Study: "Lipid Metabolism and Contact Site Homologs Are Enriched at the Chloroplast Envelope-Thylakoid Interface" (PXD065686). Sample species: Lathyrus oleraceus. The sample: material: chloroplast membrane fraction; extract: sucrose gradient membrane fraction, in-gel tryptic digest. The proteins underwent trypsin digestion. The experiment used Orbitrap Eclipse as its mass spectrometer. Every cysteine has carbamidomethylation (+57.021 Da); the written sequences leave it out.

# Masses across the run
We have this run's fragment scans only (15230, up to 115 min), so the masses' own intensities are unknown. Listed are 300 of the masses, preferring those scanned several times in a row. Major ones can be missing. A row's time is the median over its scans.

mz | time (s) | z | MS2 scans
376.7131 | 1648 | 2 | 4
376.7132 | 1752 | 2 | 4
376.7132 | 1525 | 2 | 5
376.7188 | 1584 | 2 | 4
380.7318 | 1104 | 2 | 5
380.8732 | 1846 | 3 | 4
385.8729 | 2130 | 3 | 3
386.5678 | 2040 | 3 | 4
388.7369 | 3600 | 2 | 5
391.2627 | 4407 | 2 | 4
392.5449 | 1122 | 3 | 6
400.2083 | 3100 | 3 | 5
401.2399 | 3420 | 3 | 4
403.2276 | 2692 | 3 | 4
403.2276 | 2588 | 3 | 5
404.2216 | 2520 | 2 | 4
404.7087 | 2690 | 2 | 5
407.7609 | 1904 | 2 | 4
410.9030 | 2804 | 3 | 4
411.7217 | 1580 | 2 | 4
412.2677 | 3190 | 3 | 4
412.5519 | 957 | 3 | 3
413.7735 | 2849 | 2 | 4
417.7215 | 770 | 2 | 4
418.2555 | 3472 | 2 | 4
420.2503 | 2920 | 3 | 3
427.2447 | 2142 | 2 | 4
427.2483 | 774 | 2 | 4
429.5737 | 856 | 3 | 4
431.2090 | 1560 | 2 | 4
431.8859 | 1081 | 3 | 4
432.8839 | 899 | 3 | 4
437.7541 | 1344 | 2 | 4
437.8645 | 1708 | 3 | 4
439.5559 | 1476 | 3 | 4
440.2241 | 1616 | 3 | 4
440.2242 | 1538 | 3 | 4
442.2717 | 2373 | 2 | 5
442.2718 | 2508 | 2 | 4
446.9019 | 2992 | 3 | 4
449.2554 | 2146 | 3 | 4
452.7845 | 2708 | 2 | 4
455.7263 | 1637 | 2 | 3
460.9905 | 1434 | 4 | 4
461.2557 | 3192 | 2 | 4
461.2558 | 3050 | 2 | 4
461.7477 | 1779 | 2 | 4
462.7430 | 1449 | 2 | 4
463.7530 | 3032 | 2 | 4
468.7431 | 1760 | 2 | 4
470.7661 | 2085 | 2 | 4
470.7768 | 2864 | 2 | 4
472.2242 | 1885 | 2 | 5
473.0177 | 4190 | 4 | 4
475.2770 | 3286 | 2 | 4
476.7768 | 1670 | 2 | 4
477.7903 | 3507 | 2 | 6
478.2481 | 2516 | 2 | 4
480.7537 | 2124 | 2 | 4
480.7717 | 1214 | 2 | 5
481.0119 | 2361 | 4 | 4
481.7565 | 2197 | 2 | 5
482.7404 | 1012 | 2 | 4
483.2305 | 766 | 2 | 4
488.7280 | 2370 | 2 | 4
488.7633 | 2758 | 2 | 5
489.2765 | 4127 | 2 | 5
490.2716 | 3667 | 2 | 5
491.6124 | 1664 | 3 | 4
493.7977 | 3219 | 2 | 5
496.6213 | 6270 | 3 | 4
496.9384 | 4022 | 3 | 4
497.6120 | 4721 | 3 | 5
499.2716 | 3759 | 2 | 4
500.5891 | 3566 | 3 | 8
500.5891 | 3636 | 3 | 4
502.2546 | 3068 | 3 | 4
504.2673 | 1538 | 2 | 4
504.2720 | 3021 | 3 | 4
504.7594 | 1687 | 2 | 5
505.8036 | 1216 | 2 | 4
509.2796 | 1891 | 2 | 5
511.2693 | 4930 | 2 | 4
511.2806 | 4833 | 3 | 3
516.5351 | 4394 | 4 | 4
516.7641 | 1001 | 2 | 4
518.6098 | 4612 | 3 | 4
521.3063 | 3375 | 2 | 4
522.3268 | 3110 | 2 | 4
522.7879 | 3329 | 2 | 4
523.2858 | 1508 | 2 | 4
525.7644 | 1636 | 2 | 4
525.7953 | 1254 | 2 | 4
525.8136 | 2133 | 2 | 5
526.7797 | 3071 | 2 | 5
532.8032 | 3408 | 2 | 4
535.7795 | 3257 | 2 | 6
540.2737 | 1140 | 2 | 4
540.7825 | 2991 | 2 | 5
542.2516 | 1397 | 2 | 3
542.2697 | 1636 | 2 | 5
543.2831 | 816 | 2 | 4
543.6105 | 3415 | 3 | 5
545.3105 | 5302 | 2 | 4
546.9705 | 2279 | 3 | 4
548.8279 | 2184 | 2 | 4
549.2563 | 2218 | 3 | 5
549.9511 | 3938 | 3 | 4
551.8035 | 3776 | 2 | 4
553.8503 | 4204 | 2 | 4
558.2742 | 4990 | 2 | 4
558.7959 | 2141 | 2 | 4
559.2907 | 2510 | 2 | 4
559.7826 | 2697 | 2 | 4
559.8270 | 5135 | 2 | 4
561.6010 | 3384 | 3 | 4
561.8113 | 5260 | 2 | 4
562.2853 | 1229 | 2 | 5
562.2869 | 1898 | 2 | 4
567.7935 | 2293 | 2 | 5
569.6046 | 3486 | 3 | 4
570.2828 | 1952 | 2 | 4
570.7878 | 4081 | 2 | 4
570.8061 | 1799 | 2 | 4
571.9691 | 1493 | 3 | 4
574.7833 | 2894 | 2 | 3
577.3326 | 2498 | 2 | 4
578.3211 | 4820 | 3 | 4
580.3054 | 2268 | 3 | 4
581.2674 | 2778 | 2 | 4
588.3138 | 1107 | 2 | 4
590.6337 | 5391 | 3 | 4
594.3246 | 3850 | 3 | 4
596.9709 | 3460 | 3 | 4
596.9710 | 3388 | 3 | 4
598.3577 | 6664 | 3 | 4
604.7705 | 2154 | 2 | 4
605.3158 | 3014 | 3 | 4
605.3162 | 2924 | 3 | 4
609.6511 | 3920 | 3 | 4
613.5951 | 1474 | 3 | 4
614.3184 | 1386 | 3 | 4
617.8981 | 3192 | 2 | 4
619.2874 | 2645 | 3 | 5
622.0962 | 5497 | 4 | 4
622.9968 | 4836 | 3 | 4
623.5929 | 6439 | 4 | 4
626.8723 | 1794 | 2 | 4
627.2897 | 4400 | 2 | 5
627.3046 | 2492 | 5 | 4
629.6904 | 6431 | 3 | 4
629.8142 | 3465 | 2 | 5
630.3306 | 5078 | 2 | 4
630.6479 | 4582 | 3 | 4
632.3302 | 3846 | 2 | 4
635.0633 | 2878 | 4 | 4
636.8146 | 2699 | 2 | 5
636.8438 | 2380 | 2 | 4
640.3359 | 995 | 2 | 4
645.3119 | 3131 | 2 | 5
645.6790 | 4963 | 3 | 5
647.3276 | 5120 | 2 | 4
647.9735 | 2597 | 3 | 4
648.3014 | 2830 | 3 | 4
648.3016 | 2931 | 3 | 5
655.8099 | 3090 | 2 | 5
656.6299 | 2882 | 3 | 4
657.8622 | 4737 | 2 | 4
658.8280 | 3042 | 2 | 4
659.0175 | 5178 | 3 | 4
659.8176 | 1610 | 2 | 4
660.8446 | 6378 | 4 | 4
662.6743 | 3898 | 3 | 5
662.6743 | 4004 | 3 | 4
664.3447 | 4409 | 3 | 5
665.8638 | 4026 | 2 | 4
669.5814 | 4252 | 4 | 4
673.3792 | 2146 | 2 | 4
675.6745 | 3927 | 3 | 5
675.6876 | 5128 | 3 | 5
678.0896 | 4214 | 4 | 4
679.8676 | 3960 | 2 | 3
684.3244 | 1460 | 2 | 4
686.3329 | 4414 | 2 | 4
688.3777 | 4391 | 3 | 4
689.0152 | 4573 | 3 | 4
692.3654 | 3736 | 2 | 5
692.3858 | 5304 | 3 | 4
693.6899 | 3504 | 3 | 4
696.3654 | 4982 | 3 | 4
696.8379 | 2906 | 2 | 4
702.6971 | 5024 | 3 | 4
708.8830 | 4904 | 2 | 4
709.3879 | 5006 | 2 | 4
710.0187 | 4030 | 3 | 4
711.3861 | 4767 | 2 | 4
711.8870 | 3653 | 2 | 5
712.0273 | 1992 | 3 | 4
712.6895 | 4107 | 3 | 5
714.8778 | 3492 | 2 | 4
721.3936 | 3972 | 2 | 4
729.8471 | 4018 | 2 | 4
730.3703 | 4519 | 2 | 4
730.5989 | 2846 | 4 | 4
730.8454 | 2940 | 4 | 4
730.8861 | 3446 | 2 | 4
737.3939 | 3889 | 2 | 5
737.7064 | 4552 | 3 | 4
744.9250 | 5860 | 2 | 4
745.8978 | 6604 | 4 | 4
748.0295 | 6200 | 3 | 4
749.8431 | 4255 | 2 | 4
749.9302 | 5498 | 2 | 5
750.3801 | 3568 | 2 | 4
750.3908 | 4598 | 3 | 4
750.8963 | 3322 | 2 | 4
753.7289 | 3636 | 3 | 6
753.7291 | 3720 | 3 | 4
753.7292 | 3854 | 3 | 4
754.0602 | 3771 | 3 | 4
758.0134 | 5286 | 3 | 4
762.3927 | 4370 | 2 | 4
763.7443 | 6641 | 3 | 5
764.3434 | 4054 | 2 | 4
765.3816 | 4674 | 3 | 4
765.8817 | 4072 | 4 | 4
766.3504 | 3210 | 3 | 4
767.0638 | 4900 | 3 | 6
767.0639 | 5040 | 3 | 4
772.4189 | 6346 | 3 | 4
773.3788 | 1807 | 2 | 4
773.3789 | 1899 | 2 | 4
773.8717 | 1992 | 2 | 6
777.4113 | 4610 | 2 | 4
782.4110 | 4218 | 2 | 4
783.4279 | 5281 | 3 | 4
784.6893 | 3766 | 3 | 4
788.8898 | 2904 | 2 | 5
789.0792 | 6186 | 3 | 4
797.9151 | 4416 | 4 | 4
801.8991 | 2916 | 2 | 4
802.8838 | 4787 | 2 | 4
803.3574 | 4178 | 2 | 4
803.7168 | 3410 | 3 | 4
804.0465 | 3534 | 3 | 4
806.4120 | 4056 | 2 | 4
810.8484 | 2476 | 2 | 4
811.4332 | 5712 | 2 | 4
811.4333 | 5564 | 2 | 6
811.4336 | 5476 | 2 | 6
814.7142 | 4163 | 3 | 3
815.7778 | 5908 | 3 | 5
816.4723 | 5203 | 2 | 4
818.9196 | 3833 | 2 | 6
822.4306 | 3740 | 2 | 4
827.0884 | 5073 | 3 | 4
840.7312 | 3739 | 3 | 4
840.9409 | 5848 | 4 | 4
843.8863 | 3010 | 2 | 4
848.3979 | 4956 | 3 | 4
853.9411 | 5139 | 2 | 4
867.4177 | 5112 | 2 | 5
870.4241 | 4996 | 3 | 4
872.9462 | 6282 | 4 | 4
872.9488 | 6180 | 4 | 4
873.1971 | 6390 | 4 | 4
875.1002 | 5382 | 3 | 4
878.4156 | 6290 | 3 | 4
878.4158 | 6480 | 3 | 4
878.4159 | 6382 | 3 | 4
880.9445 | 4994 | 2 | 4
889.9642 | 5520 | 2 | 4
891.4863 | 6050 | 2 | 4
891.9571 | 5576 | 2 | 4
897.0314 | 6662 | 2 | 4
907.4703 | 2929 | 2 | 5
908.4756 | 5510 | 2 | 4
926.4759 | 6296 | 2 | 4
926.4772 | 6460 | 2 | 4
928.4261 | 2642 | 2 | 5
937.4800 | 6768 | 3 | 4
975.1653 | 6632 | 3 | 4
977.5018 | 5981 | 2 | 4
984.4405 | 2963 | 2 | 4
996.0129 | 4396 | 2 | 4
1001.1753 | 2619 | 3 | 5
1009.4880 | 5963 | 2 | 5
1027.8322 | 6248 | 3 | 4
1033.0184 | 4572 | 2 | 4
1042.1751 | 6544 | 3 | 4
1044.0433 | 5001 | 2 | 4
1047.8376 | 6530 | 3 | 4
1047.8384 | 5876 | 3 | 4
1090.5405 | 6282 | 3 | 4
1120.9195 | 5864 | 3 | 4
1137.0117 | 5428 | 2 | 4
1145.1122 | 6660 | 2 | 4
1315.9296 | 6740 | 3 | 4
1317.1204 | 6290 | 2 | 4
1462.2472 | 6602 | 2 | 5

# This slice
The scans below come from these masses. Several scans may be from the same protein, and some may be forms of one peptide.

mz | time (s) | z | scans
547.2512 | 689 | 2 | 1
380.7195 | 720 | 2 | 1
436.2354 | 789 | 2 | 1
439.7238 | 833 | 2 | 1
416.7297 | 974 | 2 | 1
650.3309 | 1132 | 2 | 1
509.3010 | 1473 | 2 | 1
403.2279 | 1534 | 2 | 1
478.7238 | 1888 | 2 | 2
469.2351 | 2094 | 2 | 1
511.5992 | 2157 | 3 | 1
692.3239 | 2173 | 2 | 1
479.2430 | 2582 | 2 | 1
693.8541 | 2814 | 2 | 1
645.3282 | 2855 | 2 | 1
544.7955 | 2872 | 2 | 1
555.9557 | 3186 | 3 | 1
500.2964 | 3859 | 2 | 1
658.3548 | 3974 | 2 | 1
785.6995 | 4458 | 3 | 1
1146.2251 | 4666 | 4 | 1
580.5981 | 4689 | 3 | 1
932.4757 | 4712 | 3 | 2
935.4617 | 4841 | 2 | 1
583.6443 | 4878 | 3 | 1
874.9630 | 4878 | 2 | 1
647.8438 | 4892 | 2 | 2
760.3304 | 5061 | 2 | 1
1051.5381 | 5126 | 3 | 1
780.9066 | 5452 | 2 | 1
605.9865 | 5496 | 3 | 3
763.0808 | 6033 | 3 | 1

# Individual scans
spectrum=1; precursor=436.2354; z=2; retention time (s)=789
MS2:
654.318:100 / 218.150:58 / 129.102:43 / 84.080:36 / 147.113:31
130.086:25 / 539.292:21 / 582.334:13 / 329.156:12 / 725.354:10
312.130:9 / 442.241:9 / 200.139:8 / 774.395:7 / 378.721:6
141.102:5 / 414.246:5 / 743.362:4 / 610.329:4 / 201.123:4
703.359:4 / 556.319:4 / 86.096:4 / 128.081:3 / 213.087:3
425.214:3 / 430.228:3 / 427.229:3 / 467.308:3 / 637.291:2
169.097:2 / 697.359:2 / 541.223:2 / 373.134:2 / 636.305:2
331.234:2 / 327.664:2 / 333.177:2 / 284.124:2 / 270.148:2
Candidates, best first: {"DGRLPDAK": "99%"}
Marked peaks:
- 147.113: y1
- 218.150: y2
- 333.177: y3
- 430.228: y4
- 378.721: y7 2+
- 329.156: b3
- 442.241: b4
- 539.292: b5
- 270.148: b5 2+
- 654.318: b6
- 327.664: b6 2+
- 725.354: b7
- 129.102: y1-H2O
- 130.086: y1-NH3
- 200.139: y2-H2O
- 201.123: y2-NH3
- 312.130: b3-NH3
- 425.214: b4-NH3
- 636.305: b6-H2O
- 637.291: b6-NH3
- 414.246: a4
- 697.359: a7
- 427.229: p-H2O 2+
- 213.087: int PD
- 284.124: int PDA
- 84.080: immonium K-NH3
- 86.096: immonium L/I

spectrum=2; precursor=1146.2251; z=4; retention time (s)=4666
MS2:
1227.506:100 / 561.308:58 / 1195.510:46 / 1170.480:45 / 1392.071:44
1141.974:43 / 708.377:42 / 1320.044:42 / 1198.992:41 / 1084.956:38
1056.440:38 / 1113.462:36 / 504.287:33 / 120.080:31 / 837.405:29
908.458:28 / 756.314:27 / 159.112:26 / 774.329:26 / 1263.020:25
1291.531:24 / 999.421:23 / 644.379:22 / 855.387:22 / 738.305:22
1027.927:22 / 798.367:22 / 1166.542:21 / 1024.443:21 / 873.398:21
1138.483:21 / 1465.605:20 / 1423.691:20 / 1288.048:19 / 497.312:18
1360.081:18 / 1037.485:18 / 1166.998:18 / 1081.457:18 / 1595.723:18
Candidates, best first: no confident match

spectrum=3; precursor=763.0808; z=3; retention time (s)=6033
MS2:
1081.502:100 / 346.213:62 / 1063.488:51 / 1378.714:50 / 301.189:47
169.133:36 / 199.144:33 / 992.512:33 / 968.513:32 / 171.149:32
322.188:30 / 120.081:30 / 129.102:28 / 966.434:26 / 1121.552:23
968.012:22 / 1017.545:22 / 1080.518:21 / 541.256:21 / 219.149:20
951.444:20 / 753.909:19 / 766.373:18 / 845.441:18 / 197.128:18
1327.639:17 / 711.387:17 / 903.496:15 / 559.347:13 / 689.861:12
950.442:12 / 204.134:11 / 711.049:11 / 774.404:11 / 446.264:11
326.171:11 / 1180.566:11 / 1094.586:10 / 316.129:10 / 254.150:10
Candidates, best first: {"VGPVEWLKPYTDETIIELGK": "99%"}
Marked peaks:
- 204.134: y2
- 446.264: y4
- 559.347: y5
- 1017.545: y9
- 1378.714: y12
- 689.861: y12 2+
- 753.909: y13 2+
- 903.496: y15 2+
- 968.012: y16 2+
- 711.049: y18 3+
- 1094.586: y19 2+
- 254.150: b3
- 129.102: a2
- 326.171: int PVE
- 711.387: y18 3+ M+1
- 968.513: y16 2+ M+1

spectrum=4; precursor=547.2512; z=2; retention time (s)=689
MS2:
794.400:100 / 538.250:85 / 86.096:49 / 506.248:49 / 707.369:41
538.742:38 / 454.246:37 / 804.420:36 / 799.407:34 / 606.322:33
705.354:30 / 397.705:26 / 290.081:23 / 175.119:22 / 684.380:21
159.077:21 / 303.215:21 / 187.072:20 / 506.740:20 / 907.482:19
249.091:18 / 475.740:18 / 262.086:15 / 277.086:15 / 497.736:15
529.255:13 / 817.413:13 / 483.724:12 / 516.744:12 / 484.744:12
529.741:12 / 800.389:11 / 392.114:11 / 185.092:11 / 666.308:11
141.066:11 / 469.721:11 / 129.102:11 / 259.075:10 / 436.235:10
Candidates, best first: {"CEVSDEAKR": "98%"}
Marked peaks:
- 175.119: y1
- 303.215: y2
- 705.354: y6
- 804.420: y7
- 290.081: b2
- 262.086: a2
- 538.250: p-H2O 2+
- 538.742: p-NH3 2+

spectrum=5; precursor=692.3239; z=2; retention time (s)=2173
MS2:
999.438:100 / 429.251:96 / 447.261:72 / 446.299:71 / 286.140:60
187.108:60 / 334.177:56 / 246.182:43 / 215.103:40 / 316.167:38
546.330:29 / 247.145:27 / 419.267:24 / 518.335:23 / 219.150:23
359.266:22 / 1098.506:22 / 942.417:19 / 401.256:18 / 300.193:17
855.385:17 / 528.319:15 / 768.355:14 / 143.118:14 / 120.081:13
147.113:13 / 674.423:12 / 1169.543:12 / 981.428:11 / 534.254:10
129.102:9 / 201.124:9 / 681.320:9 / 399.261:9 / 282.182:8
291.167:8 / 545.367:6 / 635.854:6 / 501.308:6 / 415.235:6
Candidates, best first: {"DVAVGSSSFDQSGK": "99%"}
Marked peaks:
- 147.113: y1
- 291.167: y3
- 534.254: y5
- 681.320: y6
- 768.355: y7
- 855.385: y8
- 942.417: y9
- 999.438: y10
- 1098.506: y11
- 1169.543: y12
- 215.103: b2
- 286.140: b3
- 129.102: y1-H2O
- 981.428: y10-H2O
- 187.108: a2
- 120.081: immonium F

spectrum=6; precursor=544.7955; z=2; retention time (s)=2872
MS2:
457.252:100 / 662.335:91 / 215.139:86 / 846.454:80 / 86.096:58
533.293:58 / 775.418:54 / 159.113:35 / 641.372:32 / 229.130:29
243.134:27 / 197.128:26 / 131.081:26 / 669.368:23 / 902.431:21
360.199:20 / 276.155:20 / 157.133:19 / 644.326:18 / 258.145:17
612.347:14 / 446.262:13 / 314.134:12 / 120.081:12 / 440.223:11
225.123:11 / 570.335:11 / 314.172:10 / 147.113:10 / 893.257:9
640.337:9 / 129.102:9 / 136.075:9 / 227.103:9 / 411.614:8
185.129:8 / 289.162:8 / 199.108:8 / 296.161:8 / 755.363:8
Candidates, best first: {"ELALESGIEK": "99%"}
Marked peaks:
- 147.113: y1
- 276.155: y2
- 446.262: y4
- 533.293: y5
- 662.335: y6
- 775.418: y7
- 846.454: y8
- 243.134: b2
- 314.172: b3
- 129.102: y1-H2O
- 258.145: y2-H2O
- 644.326: y6-H2O
- 225.123: b2-H2O
- 296.161: b3-H2O
- 215.139: a2
- 157.133: int LA-CO
- 185.129: int LA
- 86.096: immonium L/I

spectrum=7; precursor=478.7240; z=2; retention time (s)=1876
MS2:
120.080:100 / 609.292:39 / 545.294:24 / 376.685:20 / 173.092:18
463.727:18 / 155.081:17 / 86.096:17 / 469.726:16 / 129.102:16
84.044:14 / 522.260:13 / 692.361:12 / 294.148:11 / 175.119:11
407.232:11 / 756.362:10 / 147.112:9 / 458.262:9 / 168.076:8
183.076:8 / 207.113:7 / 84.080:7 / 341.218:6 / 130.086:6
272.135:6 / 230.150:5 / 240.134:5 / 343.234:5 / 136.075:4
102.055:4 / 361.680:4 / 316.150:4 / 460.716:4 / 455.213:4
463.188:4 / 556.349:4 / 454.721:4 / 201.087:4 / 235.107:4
Candidates, best first: {"EAFSDLM[+15.9949]K": "99%"}
Marked peaks:
- 147.112: y1
- 294.148: y2
- 407.232: y3
- 522.260: y4
- 609.292: y5
- 756.362: y6
- 201.087: b2
- 129.102: y1-H2O
- 130.086: y1-NH3
- 230.150: y2-CH4SO
- 343.234: y3-CH4SO
- 458.262: y4-CH4SO
- 545.294: y5-CH4SO
- 692.361: y6-CH4SO
- 183.076: b2-H2O
- 102.055: a1
- 173.092: a2
- 207.113: int FS-CO
- 235.107: int FS
- 316.150: int SDL
- 463.188: int SDLM[+15.9949]
- 84.044: immonium E-H2O
- 84.080: immonium K-NH3
- 86.096: immonium L/I
- 120.080: immonium F

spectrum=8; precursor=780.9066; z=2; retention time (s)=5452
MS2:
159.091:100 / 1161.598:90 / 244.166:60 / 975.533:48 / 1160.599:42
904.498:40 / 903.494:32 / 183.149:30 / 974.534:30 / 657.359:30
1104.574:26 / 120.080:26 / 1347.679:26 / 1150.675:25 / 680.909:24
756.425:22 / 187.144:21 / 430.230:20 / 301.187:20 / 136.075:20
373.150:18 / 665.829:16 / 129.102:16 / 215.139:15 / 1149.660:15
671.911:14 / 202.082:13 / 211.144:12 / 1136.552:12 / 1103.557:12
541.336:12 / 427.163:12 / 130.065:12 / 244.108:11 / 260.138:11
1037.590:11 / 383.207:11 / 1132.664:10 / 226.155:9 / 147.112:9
Candidates, best first: {"LTWGEAFVNLGEPK": "99%"}
Marked peaks:
- 147.112: y1
- 244.166: y2
- 430.230: y4
- 657.359: y6
- 756.425: y7
- 903.494: y8
- 974.534: y9
- 1160.599: y11
- 215.139: b2
- 129.102: y1-H2O
- 226.155: y2-H2O
- 383.207: b3-H2O
- 187.144: a2
- 244.108: int WG
- 373.150: int WGE
- 120.080: immonium F
- 159.091: immonium W

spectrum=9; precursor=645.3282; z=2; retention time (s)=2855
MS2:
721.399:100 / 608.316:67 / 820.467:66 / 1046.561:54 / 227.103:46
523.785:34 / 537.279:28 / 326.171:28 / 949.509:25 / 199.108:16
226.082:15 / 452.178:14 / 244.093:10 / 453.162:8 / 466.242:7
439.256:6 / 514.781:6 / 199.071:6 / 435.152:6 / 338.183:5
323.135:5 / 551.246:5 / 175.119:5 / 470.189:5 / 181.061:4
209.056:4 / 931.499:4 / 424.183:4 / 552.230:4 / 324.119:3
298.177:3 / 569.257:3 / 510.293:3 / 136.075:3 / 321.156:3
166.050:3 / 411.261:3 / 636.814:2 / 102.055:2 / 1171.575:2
Candidates, best first: {"ENPEVLAAQYR": "99%"}
Marked peaks:
- 175.119: y1
- 338.183: y2
- 466.242: y3
- 537.279: y4
- 608.316: y5
- 721.399: y6
- 820.467: y7
- 949.509: y8
- 1046.561: y9
- 523.785: y9 2+
- 244.093: b2
- 470.189: b4
- 569.257: b5
- 321.156: y2-NH3
- 931.499: y8-H2O
- 514.781: y9-H2O 2+
- 226.082: b2-H2O
- 323.135: b3-H2O
- 324.119: b3-NH3
- 452.178: b4-H2O
- 453.162: b4-NH3
- 551.246: b5-H2O
- 552.230: b5-NH3
- 102.055: a1
- 636.814: p-NH3 2+
- 199.108: int PE-CO
- 227.103: int PE
- 326.171: int PEV
- 439.256: int PEVL
- 510.293: int PEVLA
- 136.075: immonium Y

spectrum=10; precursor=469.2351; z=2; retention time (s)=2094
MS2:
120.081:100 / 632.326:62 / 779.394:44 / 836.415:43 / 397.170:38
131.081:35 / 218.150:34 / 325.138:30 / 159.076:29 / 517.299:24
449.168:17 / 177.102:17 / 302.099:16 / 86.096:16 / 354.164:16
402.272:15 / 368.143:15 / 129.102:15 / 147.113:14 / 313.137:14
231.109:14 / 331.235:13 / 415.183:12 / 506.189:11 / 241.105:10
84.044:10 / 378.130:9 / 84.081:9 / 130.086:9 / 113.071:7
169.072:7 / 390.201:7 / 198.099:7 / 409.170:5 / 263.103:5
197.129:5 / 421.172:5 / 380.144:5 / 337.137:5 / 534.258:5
Candidates, best first: {"TGDQIFEK": "30%", "anything else": "70%"}
Marked peaks:
- 147.113: y1
- 779.394: y6
- 390.201: y6 2+
- 836.415: y7
- 159.076: b2
- 129.102: y1-H2O
- 130.086: y1-NH3
- 131.081: a2
- 84.044: immonium E-H2O
- 84.081: immonium K-NH3
- 86.096: immonium L/I
- 120.081: immonium F

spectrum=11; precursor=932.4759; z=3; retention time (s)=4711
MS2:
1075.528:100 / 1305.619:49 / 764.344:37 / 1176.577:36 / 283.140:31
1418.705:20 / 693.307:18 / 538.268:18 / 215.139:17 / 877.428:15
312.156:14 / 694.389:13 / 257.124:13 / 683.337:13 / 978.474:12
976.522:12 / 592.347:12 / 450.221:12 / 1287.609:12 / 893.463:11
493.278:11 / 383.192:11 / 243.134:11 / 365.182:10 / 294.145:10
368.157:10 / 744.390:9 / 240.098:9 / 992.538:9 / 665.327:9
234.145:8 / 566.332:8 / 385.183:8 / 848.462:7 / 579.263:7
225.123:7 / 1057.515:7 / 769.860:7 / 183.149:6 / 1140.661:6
Candidates, best first: {"ELSAPANPIVQQQIETPTIANESESK as its M+1 isotope": "99%"}
Marked peaks:
- 234.145: y2
- 450.221: y4
- 579.263: y5
- 693.307: y6
- 764.344: y7
- 877.428: y8
- 978.474: y9
- 1075.528: y10
- 538.268: y10 2+
- 1176.577: y11
- 1305.619: y12
- 1418.705: y13
- 243.134: b2
- 683.337: b7
- 992.538: b10
- 1057.515: y10-H2O
- 1287.609: y12-H2O
- 225.123: b2-H2O
- 312.156: b3-H2O
- 383.192: b4-H2O
- 665.327: b7-H2O
- 215.139: a2
- 257.124: int QQ
- 283.140: int PAN
- 385.183: int QQQ
- 493.278: int PANPI
- 566.332: int PIVQQ
- 592.347: int PANPIV
- 694.389: int PIVQQQ

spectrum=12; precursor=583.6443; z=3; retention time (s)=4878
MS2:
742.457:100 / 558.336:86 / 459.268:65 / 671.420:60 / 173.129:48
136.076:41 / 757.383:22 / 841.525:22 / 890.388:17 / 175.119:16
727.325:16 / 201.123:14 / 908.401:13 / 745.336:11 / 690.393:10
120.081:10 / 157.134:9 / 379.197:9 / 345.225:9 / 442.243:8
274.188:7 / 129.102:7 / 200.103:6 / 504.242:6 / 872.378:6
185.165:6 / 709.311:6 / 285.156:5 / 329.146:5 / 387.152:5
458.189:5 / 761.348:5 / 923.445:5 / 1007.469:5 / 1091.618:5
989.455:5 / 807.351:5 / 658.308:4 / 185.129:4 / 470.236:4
Candidates, best first: {"TVAQEESYVALVNAVR": "99%"}
Marked peaks:
- 175.119: y1
- 274.188: y2
- 345.225: y3
- 459.268: y4
- 558.336: y5
- 671.420: y6
- 742.457: y7
- 841.525: y8
- 1091.618: y10
- 201.123: b2
- 658.308: b6
- 745.336: b7
- 908.401: b8
- 1007.469: b9
- 442.243: y4-NH3
- 727.325: b7-H2O
- 890.388: b8-H2O
- 989.455: b9-H2O
- 173.129: a2
- 157.134: int AL-CO
- 185.129: int AL
- 200.103: int AQ
- 285.156: int VNA
- 329.146: int AQE
- 387.152: int QEE
- 458.189: int AQEE
- 136.076: immonium Y

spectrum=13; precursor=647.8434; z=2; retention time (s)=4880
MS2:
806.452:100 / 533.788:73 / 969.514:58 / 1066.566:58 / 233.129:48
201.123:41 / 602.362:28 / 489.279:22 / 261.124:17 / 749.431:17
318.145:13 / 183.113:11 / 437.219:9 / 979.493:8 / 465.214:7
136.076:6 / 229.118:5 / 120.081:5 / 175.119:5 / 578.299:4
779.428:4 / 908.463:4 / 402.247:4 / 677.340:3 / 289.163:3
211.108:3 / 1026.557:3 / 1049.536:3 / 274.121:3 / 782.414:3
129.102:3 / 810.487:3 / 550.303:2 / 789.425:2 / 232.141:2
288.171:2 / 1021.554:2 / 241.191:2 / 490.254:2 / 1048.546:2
Candidates, best first: {"EVPYGFLSLNR": "99%"}
Marked peaks:
- 175.119: y1
- 289.163: y2
- 402.247: y3
- 489.279: y4
- 602.362: y5
- 749.431: y6
- 806.452: y7
- 969.514: y8
- 1066.566: y9
- 533.788: y9 2+
- 229.118: b2
- 789.425: y7-NH3
- 1049.536: y9-NH3
- 211.108: b2-H2O
- 201.123: a2
- 233.129: int PY-CO
- 261.124: int PY
- 318.145: int PYG
- 465.214: int PYGF
- 578.299: int PYGFL
- 120.081: immonium F
- 136.076: immonium Y

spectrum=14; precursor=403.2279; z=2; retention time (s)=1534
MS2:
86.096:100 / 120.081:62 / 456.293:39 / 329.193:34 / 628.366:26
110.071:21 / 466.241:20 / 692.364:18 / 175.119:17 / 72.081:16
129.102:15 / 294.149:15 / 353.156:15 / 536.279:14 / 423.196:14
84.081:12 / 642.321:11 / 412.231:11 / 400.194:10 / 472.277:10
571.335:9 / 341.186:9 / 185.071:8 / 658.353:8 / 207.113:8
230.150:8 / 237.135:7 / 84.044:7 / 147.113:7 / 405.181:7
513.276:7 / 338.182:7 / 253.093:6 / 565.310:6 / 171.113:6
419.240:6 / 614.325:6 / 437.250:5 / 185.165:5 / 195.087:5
Candidates, best first: {"IGVLEM[+15.9949]K": "99%"}
Marked peaks:
- 147.113: y1
- 294.149: y2
- 423.196: y3
- 536.279: y4
- 692.364: y6
- 171.113: b2
- 129.102: y1-H2O
- 230.150: y2-CH4SO
- 405.181: y3-H2O
- 472.277: y4-CH4SO
- 628.366: y6-CH4SO
- 72.081: immonium V
- 84.044: immonium E-H2O
- 84.081: immonium K-NH3
- 86.096: immonium L/I

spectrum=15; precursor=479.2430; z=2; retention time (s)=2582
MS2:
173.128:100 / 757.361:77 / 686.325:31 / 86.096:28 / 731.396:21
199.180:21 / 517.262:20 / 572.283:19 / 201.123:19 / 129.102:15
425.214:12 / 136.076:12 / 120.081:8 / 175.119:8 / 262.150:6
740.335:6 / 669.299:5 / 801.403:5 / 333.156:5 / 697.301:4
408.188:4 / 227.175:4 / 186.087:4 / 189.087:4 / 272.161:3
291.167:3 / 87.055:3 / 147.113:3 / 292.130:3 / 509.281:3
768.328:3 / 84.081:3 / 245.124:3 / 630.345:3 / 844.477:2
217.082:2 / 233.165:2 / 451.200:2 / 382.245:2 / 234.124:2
Candidates, best first: {"SLANFYSR": "99%"}
Marked peaks:
- 175.119: y1
- 262.150: y2
- 425.214: y3
- 572.283: y4
- 686.325: y5
- 757.361: y6
- 201.123: b2
- 272.161: b3
- 245.124: y2-NH3
- 408.188: y3-NH3
- 669.299: y5-NH3
- 740.335: y6-NH3
- 173.128: a2
- 186.087: int AN
- 333.156: int ANF
- 86.096: immonium L/I
- 87.055: immonium N
- 120.081: immonium F
- 136.076: immonium Y

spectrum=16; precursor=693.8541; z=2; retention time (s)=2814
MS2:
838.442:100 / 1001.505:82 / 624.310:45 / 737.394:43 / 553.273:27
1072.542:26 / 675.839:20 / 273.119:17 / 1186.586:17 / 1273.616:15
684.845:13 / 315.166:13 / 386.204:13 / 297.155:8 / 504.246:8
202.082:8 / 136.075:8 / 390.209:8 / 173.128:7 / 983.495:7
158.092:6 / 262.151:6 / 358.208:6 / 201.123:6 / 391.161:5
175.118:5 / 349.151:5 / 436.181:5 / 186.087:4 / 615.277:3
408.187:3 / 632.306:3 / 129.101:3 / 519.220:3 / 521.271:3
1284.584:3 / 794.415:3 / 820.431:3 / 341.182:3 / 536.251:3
Candidates, best first: {"ISNAYTLAYQSR": "99%"}
Marked peaks:
- 175.118: y1
- 262.151: y2
- 390.209: y3
- 553.273: y4
- 624.310: y5
- 737.394: y6
- 838.442: y7
- 1001.505: y8
- 1072.542: y9
- 1186.586: y10
- 1273.616: y11
- 201.123: b2
- 315.166: b3
- 386.204: b4
- 158.092: y1-NH3
- 536.251: y4-NH3
- 820.431: y7-H2O
- 983.495: y8-H2O
- 297.155: b3-H2O
- 632.306: b6-H2O
- 173.128: a2
- 358.208: a4
- 684.845: p-H2O 2+
- 186.087: int NA
- 202.082: int SN
- 273.119: int SNA
- 349.151: int NAY
- 436.181: int SNAY
- 136.075: immonium Y

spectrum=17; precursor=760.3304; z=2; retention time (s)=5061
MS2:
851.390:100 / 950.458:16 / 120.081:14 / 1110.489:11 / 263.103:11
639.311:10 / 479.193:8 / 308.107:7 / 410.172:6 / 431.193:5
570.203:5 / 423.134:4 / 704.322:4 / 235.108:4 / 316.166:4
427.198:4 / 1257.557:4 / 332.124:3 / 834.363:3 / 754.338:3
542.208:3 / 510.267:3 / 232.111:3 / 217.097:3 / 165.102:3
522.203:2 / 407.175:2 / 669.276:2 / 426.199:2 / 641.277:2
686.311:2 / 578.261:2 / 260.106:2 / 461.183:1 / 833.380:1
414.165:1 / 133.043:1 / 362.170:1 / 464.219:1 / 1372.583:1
Candidates, best first: {"FDFCVPDETSRF": "99%"}
Marked peaks:
- 510.267: y4
- 639.311: y5
- 754.338: y6
- 851.390: y7
- 426.199: y7 2+
- 950.458: y8
- 1110.489: y9
- 1257.557: y10
- 1372.583: y11
- 263.103: b2
- 410.172: b3
- 570.203: b4
- 669.276: b5
- 833.380: y7-H2O
- 834.363: y7-NH3
- 235.108: a2
- 542.208: a4
- 641.277: a5
- 232.111: int CV-CO
- 260.106: int CV
- 308.107: int FC
- 407.175: int FCV
- 423.134: int DFC
- 522.203: int DFCV
- 686.311: int PDETSR
- 120.081: immonium F
- 133.043: immonium C(cam)

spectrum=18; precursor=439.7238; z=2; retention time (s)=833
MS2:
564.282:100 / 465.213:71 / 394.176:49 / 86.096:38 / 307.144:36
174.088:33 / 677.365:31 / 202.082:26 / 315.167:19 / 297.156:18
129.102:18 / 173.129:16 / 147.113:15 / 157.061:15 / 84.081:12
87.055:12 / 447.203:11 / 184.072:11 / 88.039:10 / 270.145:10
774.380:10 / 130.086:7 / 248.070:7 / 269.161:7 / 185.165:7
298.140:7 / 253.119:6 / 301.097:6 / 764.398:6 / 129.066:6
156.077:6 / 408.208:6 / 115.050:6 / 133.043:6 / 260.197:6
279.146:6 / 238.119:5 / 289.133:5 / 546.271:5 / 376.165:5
Candidates, best first: {"NSIVASCK": "99%"}
Marked peaks:
- 147.113: y1
- 307.144: y2
- 394.176: y3
- 465.213: y4
- 564.282: y5
- 677.365: y6
- 764.398: y7
- 202.082: b2
- 315.167: b3
- 129.102: y1-H2O
- 130.086: y1-NH3
- 289.133: y2-H2O
- 376.165: y3-H2O
- 447.203: y4-H2O
- 546.271: y5-H2O
- 184.072: b2-H2O
- 297.156: b3-H2O
- 298.140: b3-NH3
- 87.055: a1
- 174.088: a2
- 248.070: int SC
- 84.081: immonium K-NH3
- 86.096: immonium L/I
- 133.043: immonium C(cam)

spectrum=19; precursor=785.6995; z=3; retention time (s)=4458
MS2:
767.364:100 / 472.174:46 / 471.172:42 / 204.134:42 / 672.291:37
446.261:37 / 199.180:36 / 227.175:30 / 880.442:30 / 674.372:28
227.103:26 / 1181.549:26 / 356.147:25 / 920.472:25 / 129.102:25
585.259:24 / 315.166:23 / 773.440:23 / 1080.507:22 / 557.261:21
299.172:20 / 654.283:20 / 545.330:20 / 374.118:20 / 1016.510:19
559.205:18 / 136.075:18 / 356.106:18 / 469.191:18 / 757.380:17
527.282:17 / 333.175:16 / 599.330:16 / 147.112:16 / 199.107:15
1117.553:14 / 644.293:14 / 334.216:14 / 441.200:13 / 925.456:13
Candidates, best first: {"ILLNCGGGGTCATCM[+15.9949]VEVLEGK": "99%"}
Marked peaks:
- 147.112: y1
- 204.134: y2
- 333.175: y3
- 446.261: y4
- 545.330: y5
- 674.372: y6
- 773.440: y7
- 920.472: y8
- 1080.507: y9
- 1181.549: y10
- 227.175: b2
- 129.102: y1-H2O
- 315.166: y3-H2O
- 1016.510: y9-CH4SO
- 1117.553: y10-CH4SO
- 925.456: b10-H2O
- 199.180: a2

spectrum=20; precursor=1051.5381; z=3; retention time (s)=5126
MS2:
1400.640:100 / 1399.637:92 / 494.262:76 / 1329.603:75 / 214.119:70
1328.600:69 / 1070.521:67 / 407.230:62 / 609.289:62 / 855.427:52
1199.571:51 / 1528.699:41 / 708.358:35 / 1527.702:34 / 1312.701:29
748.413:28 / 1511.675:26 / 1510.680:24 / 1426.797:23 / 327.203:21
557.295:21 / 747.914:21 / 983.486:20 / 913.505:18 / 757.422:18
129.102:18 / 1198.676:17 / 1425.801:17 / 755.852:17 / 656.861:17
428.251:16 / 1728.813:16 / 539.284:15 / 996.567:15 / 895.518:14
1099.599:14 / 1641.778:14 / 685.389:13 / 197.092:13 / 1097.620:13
Candidates, best first: {"VNITEKPLTTTGGLSLQAEESQFVDSPYK": "99%"}
Marked peaks:
- 407.230: y3
- 494.262: y4
- 609.289: y5
- 708.358: y6
- 855.427: y7
- 983.486: y8
- 1070.521: y9
- 1199.571: y10
- 1328.600: y11
- 1399.637: y12
- 1527.702: y13
- 214.119: b2
- 327.203: b3
- 428.251: b4
- 557.295: b5
- 685.389: b6
- 895.518: b8
- 996.567: b9
- 1097.620: b10
- 1198.676: b11
- 1312.701: b13
- 656.861: b13 2+
- 1425.801: b14
- 129.102: y1-H2O
- 1510.680: y13-NH3
- 197.092: b2-NH3
- 539.284: b5-H2O
- 747.914: b15-H2O 2+
- 748.413: b15-NH3 2+
- 1329.603: y11 M+1
- 1400.640: y12 M+1
- 1426.797: b14 M+1
- 1511.675: y13-NH3 M+1
- 1528.699: y13 M+1

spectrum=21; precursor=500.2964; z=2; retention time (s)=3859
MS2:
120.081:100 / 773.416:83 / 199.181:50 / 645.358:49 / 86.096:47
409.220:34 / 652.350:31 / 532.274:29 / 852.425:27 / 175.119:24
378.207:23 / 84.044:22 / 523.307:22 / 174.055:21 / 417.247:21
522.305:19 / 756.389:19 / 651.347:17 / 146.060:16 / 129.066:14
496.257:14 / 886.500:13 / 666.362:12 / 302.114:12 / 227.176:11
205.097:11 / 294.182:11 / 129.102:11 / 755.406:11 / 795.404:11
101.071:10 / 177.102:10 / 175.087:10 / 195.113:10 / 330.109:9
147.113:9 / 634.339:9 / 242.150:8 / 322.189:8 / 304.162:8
Candidates, best first: {"LLQLDIER": "99%"}
Marked peaks:
- 175.119: y1
- 304.162: y2
- 417.247: y3
- 532.274: y4
- 645.358: y5
- 773.416: y6
- 886.500: y7
- 227.176: b2
- 755.406: y6-H2O
- 756.389: y6-NH3
- 378.207: y6-H2O 2+
- 199.181: a2
- 242.150: int LQ
- 84.044: immonium E-H2O
- 86.096: immonium L/I
- 101.071: immonium Q

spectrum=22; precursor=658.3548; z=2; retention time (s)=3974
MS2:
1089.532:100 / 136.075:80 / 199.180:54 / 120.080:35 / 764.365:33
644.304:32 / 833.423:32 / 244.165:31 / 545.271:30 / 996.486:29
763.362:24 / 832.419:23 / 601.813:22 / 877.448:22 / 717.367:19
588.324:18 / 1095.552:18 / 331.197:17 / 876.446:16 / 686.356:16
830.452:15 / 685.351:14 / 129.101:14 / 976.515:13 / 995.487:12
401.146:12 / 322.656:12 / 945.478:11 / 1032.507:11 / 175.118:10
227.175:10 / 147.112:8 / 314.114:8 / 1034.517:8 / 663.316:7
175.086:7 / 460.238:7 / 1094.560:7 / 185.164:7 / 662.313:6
Candidates, best first: {"LIGSDIEHYIR": "99%"}
Marked peaks:
- 175.118: y1
- 588.324: y4
- 717.367: y5
- 830.452: y6
- 945.478: y7
- 1032.507: y8
- 1089.532: y9
- 545.271: y9 2+
- 601.813: y10 2+
- 227.175: b2
- 199.180: a2
- 136.075: immonium Y

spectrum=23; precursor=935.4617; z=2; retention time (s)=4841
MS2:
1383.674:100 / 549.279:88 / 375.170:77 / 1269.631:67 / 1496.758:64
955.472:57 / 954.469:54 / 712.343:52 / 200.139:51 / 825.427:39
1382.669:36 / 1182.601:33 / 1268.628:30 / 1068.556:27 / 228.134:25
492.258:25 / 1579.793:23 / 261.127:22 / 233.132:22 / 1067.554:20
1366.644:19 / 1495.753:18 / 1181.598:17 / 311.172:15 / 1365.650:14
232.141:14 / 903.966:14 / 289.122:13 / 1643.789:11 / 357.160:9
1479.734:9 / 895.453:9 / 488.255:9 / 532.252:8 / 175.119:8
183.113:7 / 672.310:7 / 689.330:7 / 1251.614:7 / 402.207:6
Candidates, best first: {"NIM[+15.9949]LNSNIELYGPYGR": "99%"}
Marked peaks:
- 175.119: y1
- 232.141: y2
- 492.258: y4
- 549.279: y5
- 712.343: y6
- 825.427: y7
- 954.469: y8
- 1067.554: y9
- 1181.598: y10
- 1268.628: y11
- 1382.669: y12
- 1495.753: y13
- 228.134: b2
- 375.170: b3
- 488.255: b4
- 689.330: b6
- 532.252: y5-NH3
- 1365.650: y12-NH3
- 311.172: b3-CH4SO
- 357.160: b3-H2O
- 200.139: a2
- 233.132: int IM[+15.9949]-CO
- 261.127: int IM[+15.9949]
- 955.472: y8 M+1
- 1366.644: y12-NH3 M+1

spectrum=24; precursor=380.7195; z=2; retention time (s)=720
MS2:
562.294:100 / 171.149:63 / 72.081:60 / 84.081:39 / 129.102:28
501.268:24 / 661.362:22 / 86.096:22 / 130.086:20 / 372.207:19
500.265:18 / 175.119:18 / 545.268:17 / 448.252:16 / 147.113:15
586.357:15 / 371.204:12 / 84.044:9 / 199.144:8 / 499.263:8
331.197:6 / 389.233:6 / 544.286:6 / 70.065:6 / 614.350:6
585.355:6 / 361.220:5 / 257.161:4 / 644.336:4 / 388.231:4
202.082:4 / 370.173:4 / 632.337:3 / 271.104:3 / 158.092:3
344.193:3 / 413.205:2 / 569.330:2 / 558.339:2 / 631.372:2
Candidates, best first: {"VVNSSVR": "99%"}
Marked peaks:
- 175.119: y1
- 361.220: y3
- 448.252: y4
- 562.294: y5
- 661.362: y6
- 199.144: b2
- 158.092: y1-NH3
- 257.161: y2-NH3
- 344.193: y3-NH3
- 544.286: y5-H2O
- 545.268: y5-NH3
- 644.336: y6-NH3
- 171.149: a2
- 372.207: p-NH3 2+
- 202.082: int NS
- 72.081: immonium V

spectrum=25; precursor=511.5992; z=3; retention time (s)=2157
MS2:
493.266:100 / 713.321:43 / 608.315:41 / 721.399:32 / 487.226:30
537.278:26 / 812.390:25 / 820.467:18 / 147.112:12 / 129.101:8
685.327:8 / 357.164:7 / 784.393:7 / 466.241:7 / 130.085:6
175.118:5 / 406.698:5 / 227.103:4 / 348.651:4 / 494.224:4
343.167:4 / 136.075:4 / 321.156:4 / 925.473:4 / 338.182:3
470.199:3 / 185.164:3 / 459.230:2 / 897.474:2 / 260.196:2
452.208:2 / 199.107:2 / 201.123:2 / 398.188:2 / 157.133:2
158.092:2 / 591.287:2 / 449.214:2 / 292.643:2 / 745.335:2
Against scan 9, the neutral mass is about 243.13 Da heavier. The peaks in common include scan 9's y1, y2, y3, y4, y5, y6 and y7. Moved by the same mass: scan 9's b2 to 487.226 (b4 here), b4 to 713.321 (b6 here), b5 to 812.390 (b7 here).
Candidates, best first: {"SRENPEVLAAQYR": "99%"}
Marked peaks:
- 175.118: y1
- 338.182: y2
- 466.241: y3
- 537.278: y4
- 608.315: y5
- 721.399: y6
- 820.467: y7
- 487.226: b4
- 292.643: b5 2+
- 713.321: b6
- 357.164: b6 2+
- 812.390: b7
- 406.698: b7 2+
- 925.473: b8
- 158.092: y1-NH3
- 321.156: y2-NH3
- 449.214: y3-NH3
- 591.287: y5-NH3
- 470.199: b4-NH3
- 348.651: b6-NH3 2+
- 398.188: b7-NH3 2+
- 459.230: a4
- 685.327: a6
- 784.393: a7
- 897.474: a8
- 199.107: int PE-CO
- 227.103: int PE
- 136.075: immonium Y

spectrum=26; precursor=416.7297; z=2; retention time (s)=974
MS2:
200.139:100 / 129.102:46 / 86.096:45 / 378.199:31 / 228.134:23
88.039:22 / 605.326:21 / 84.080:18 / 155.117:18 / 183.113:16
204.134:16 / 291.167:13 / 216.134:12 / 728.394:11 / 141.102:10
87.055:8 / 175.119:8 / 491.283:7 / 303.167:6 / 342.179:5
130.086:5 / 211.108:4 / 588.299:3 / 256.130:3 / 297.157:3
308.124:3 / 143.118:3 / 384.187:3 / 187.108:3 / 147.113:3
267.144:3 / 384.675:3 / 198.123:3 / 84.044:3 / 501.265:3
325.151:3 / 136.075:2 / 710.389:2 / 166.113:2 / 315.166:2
Candidates, best first: {"NINISSKG": "99%"}
Marked peaks:
- 204.134: y2
- 291.167: y3
- 378.199: y4
- 491.283: y5
- 605.326: y6
- 303.167: y6 2+
- 228.134: b2
- 342.179: b3
- 187.108: y2-NH3
- 588.299: y6-NH3
- 211.108: b2-NH3
- 325.151: b3-NH3
- 87.055: a1
- 200.139: a2
- 198.123: int SK-H2O
- 216.134: int SK
- 297.157: int NIS-H2O
- 315.166: int NIS
- 84.080: immonium K-NH3
- 86.096: immonium L/I

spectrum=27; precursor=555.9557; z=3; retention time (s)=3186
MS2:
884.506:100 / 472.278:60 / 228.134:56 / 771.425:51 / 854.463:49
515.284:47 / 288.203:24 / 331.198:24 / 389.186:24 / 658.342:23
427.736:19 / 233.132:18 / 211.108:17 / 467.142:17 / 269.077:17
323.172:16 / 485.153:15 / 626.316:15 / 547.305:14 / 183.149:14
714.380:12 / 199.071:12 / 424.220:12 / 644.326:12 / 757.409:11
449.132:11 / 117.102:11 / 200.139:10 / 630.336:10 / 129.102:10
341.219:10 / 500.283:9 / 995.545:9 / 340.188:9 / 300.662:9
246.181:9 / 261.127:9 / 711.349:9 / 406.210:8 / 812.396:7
Candidates, best first: {"M[+15.9949]IQPPQTPLEPSPSK": "99%"}
Marked peaks:
- 331.198: y3
- 515.284: y5
- 644.326: y6
- 757.409: y7
- 854.463: y8
- 427.736: y8 2+
- 261.127: b2
- 389.186: b3
- 711.349: b6
- 812.396: b7
- 129.102: y1-H2O
- 626.316: y6-H2O
- 630.336: y12-H2O 2+
- 233.132: a2
- 323.172: int QPP
- 340.188: int PLE
- 424.220: int PPQT

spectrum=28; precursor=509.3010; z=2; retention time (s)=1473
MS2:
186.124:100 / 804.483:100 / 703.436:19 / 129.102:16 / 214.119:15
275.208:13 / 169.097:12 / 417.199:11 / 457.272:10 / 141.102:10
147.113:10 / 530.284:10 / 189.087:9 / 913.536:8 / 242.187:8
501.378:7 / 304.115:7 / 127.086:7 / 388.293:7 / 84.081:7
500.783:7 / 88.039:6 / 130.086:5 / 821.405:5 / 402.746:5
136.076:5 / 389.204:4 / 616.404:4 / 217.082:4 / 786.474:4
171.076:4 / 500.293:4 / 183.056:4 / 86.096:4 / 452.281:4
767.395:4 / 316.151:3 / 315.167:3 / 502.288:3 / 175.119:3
Candidates, best first: {"NVTSDILKK": "99%"}
Marked peaks:
- 147.113: y1
- 275.208: y2
- 388.293: y3
- 501.378: y4
- 616.404: y5
- 703.436: y6
- 804.483: y7
- 402.746: y7 2+
- 452.281: y8 2+
- 214.119: b2
- 315.167: b3
- 129.102: y1-H2O
- 130.086: y1-NH3
- 786.474: y7-H2O
- 186.124: a2
- 500.293: p-H2O 2+
- 171.076: int TS-H2O
- 189.087: int TS
- 242.187: int LK
- 304.115: int TSD
- 316.151: int SDI
- 417.199: int TSDI
- 84.081: immonium K-NH3
- 86.096: immonium L/I
- 88.039: immonium D

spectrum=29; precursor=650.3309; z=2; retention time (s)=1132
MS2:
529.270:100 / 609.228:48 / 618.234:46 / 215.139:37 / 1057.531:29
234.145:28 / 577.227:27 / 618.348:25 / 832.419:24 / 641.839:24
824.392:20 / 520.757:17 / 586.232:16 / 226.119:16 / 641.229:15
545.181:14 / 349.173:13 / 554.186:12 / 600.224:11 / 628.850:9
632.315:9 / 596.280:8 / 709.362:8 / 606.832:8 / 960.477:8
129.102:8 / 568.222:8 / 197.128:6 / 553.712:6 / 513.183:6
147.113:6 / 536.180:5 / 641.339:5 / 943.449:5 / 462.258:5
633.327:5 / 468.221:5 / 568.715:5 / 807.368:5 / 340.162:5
Candidates, best first: {"EIPQNQQIN[+0.9840]SK": "99%"}
Marked peaks:
- 147.113: y1
- 234.145: y2
- 349.173: y3
- 462.258: y4
- 832.419: y7
- 960.477: y8
- 1057.531: y9
- 529.270: y9 2+
- 129.102: y1-H2O
- 943.449: y8-NH3
- 520.757: y9-NH3 2+
- 215.139: a2
- 226.119: int PQ
- 340.162: int PQN
- 468.221: int PQNQ
- 596.280: int PQNQQ
- 709.362: int PQNQQI

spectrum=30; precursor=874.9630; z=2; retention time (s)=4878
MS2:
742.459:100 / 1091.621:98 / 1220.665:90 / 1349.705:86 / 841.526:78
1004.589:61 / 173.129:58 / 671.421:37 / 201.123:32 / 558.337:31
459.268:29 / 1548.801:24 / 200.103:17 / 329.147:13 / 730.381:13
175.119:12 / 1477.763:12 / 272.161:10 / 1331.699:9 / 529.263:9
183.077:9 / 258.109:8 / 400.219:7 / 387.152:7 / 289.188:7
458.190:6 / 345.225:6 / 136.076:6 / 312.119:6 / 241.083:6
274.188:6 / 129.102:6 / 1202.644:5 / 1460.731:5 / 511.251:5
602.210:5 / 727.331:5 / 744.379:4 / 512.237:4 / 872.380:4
The same neutral mass as scan 12, in a different charge state and at about the same time. Shared peaks include scan 12's y2, y3, y4, y5, y6, y7, y8 and y10.
Candidates, best first: {"TVAQEESYVALVNAVR": "99%"}
Marked peaks:
- 175.119: y1
- 274.188: y2
- 345.225: y3
- 459.268: y4
- 558.337: y5
- 671.421: y6
- 742.459: y7
- 841.526: y8
- 1004.589: y9
- 1091.621: y10
- 1220.665: y11
- 1349.705: y12
- 1477.763: y13
- 1548.801: y14
- 201.123: b2
- 272.161: b3
- 400.219: b4
- 529.263: b5
- 1202.644: y11-H2O
- 1331.699: y12-H2O
- 1460.731: y13-NH3
- 730.381: y13-H2O 2+
- 511.251: b5-H2O
- 512.237: b5-NH3
- 727.331: b7-H2O
- 173.129: a2
- 200.103: int AQ
- 258.109: int QE
- 329.147: int AQE
- 387.152: int QEE
- 458.190: int AQEE
- 136.076: immonium Y

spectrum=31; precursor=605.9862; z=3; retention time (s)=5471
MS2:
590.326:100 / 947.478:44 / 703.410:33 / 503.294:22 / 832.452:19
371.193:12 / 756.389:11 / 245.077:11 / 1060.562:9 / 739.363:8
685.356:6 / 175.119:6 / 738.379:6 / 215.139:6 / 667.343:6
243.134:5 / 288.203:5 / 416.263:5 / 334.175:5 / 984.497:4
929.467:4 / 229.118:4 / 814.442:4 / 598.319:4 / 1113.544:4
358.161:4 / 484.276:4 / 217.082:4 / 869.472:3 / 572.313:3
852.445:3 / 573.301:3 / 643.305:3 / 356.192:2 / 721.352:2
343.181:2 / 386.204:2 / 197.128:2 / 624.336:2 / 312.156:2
Candidates, best first: {"IEQLNSAIDEISSQLR": "99%"}
Marked peaks:
- 175.119: y1
- 288.203: y2
- 416.263: y3
- 503.294: y4
- 590.326: y5
- 703.410: y6
- 832.452: y7
- 947.478: y8
- 1060.562: y9
- 243.134: b2
- 371.193: b3
- 484.276: b4
- 598.319: b5
- 685.356: b6
- 756.389: b7
- 869.472: b8
- 984.497: b9
- 1113.544: b10
- 572.313: y5-H2O
- 573.301: y5-NH3
- 814.442: y7-H2O
- 929.467: y8-H2O
- 667.343: b6-H2O
- 738.379: b7-H2O
- 739.363: b7-NH3
- 852.445: b8-NH3
- 215.139: a2
- 217.082: int DE-CO
- 229.118: int ID
- 245.077: int DE
- 356.192: int QLN
- 358.161: int IDE
- 386.204: int LNSA

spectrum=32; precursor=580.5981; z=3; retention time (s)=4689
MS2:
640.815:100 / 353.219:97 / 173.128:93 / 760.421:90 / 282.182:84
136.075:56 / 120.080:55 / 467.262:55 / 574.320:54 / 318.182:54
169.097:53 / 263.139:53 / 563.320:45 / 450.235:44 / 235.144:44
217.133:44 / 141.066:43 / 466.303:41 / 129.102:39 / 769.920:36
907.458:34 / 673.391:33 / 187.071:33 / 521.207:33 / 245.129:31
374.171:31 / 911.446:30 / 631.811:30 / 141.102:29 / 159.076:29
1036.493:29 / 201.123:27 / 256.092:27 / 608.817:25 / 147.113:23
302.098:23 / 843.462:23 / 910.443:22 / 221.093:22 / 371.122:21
Candidates, best first: {"ADDSAPFEM[+15.9949]SVENALK": "99%"}
Marked peaks:
- 147.113: y1
- 574.320: y5
- 673.391: y6
- 760.421: y7
- 907.458: y8
- 1036.493: y9
- 640.815: y11 2+
- 187.071: b2
- 302.098: b3
- 129.102: y1-H2O
- 843.462: y8-CH4SO
- 608.817: y11-CH4SO 2+
- 631.811: y11-H2O 2+
- 371.122: b4-H2O
- 159.076: a2
- 374.171: int PFE
- 521.207: int PFEM[+15.9949]
- 120.080: immonium F

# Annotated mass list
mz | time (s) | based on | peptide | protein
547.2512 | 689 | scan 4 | CEVSDEAKR | Plastid division regulator MinE (A0A9D5BC48)
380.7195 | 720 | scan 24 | VVNSSVR | Protein CHAPERONE-LIKE PROTEIN OF POR1, chloroplastic (A0A9D4WH93)
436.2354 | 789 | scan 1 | DGRLPDAK | L-ascorbate peroxidase (A0A9D4ZZP7)
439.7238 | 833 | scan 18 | NSIVASCK | Protein CHAPERONE-LIKE PROTEIN OF POR1, chloroplastic (A0A9D4WH93)
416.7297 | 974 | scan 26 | NINISSKG | CGL160/ATPI domain-containing protein (A0A9D4ZZC8)
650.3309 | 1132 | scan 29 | EIPQNQQIN[+0.9840]SK | NAD(P)H-quinone oxidoreductase subunit M, chloroplastic (A0A9D5AC36)
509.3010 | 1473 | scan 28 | NVTSDILKK | Small ribosomal subunit protein cS22 (A0A9D4WWD3)
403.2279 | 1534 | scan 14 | IGVLEM[+15.9949]K | Peroxisomal and mitochondrial division factor 2-like (A0A9D5B7B8)
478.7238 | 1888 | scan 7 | EAFSDLM[+15.9949]K | Uncharacterized protein (A0A9D5AC14)
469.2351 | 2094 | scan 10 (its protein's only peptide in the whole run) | TGDQIFEK (only a guess) | Transposase (A0A9D4X5W1), if the peptide is right (rests on one peptide)
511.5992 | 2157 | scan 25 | SRENPEVLAAQYR | CGL160/ATPI domain-containing protein (A0A9D4ZZC8)
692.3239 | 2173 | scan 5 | DVAVGSSSFDQSGK | Uncharacterized protein (A0A9D5AC14)
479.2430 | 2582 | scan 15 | SLANFYSR | Uncharacterized protein (A0A9D4WG32)
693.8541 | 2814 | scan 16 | ISNAYTLAYQSR | Ferrochelatase (A0A9D4VIH0)
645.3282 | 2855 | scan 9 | ENPEVLAAQYR | CGL160/ATPI domain-containing protein (A0A9D4ZZC8)
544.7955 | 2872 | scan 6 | ELALESGIEK | Ferrochelatase (A0A9D4VIH0)
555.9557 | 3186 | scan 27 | M[+15.9949]IQPPQTPLEPSPSK | CGL160/ATPI domain-containing protein (A0A9D4ZZC8)
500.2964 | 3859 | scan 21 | LLQLDIER | Protein PLASTID TRANSCRIPTIONALLY ACTIVE 7 (A0A9D5AF15)
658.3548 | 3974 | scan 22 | LIGSDIEHYIR | NAD(P)H-quinone oxidoreductase subunit M, chloroplastic (A0A9D5AC36)
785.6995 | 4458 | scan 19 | ILLNCGGGGTCATCM[+15.9949]VEVLEGK | Photosynthetic NDH subunit of subcomplex B 3 (A0A9D4X5N7)
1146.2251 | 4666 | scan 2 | unknown | -
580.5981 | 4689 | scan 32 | ADDSAPFEM[+15.9949]SVENALK | Protein CHAPERONE-LIKE PROTEIN OF POR1, chloroplastic (A0A9D4WH93)
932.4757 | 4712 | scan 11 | ELSAPANPIVQQQIETPTIANESESK as its M+1 isotope | CGL160/ATPI domain-containing protein (A0A9D4ZZC8)
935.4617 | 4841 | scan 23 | NIM[+15.9949]LNSNIELYGPYGR | Photosynthetic NDH subunit of subcomplex B 3 (A0A9D4X5N7)
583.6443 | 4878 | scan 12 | TVAQEESYVALVNAVR | Uncharacterized protein (A0A9D4WG32)
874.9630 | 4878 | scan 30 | TVAQEESYVALVNAVR | Uncharacterized protein (A0A9D4WG32)
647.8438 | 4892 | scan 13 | EVPYGFLSLNR | CGL160/ATPI domain-containing protein (A0A9D4ZZC8)
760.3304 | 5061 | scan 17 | FDFCVPDETSRF | Plastid division regulator MinE (A0A9D5BC48)
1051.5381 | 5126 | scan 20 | VNITEKPLTTTGGLSLQAEESQFVDSPYK | Small ribosomal subunit protein cS22 (A0A9D4WWD3)
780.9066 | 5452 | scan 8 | LTWGEAFVNLGEPK | superoxide dismutase (A0A9D4WUN8)
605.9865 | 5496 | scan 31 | IEQLNSAIDEISSQLR | glyceraldehyde-3-phosphate dehydrogenase (NADP(+)) (phosphorylating) (A0A9D4WKT7)
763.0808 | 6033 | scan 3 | VGPVEWLKPYTDETIIELGK | Ferrochelatase (A0A9D4VIH0)

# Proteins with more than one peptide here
- Scans 3, 6 and 16: 3 peptides of Ferrochelatase (KIW84_071082, A0A9D4VIH0). These scans cover residues 343-374 and 404-413 of its 527 residues.
- Scans 4 and 17: 2 peptides of Plastid division regulator MinE (KIW84_023729, A0A9D5BC48). These scans cover residues 137-145 and 222-233 of its 233 residues.
- Scans 5 and 7: 2 peptides of Uncharacterized protein (KIW84_050406, A0A9D5AC14). These scans cover residues 38-45 and 174-187 of its 409 residues.
- Scans 9, 11, 13, 25, 26 and 27: 6 peptides of CGL160/ATPI domain-containing protein (KIW84_073667, A0A9D4ZZC8). These scans cover residues 89-114, 128-153, 190-202 and 336-343 of its 343 residues.
- Scans 12, 15 and 30: 2 peptides of Uncharacterized protein (KIW84_065625, A0A9D4WG32). These scans cover residues 158-181 of its 207 residues.
- Scans 18, 24 and 32: 3 peptides of Protein CHAPERONE-LIKE PROTEIN OF POR1, chloroplastic (KIW84_066254, A0A9D4WH93). These scans cover residues 65-80, 98-105 and 134-140 of its 290 residues.
- Scans 19 and 23: 2 peptides of Photosynthetic NDH subunit of subcomplex B 3 (KIW84_058175, A0A9D4X5N7). These scans cover residues 85-122 of its 186 residues.
- Scans 20 and 28: 2 peptides of Small ribosomal subunit protein cS22 (KIW84_055717, A0A9D4WWD3). These scans cover residues 135-163 and 172-180 of its 249 residues.
- Scans 22 and 29: 2 peptides of NAD(P)H-quinone oxidoreductase subunit M, chloroplastic (KIW84_052564, A0A9D5AC36). These scans cover residues 56-66 and 165-175 of its 214 residues.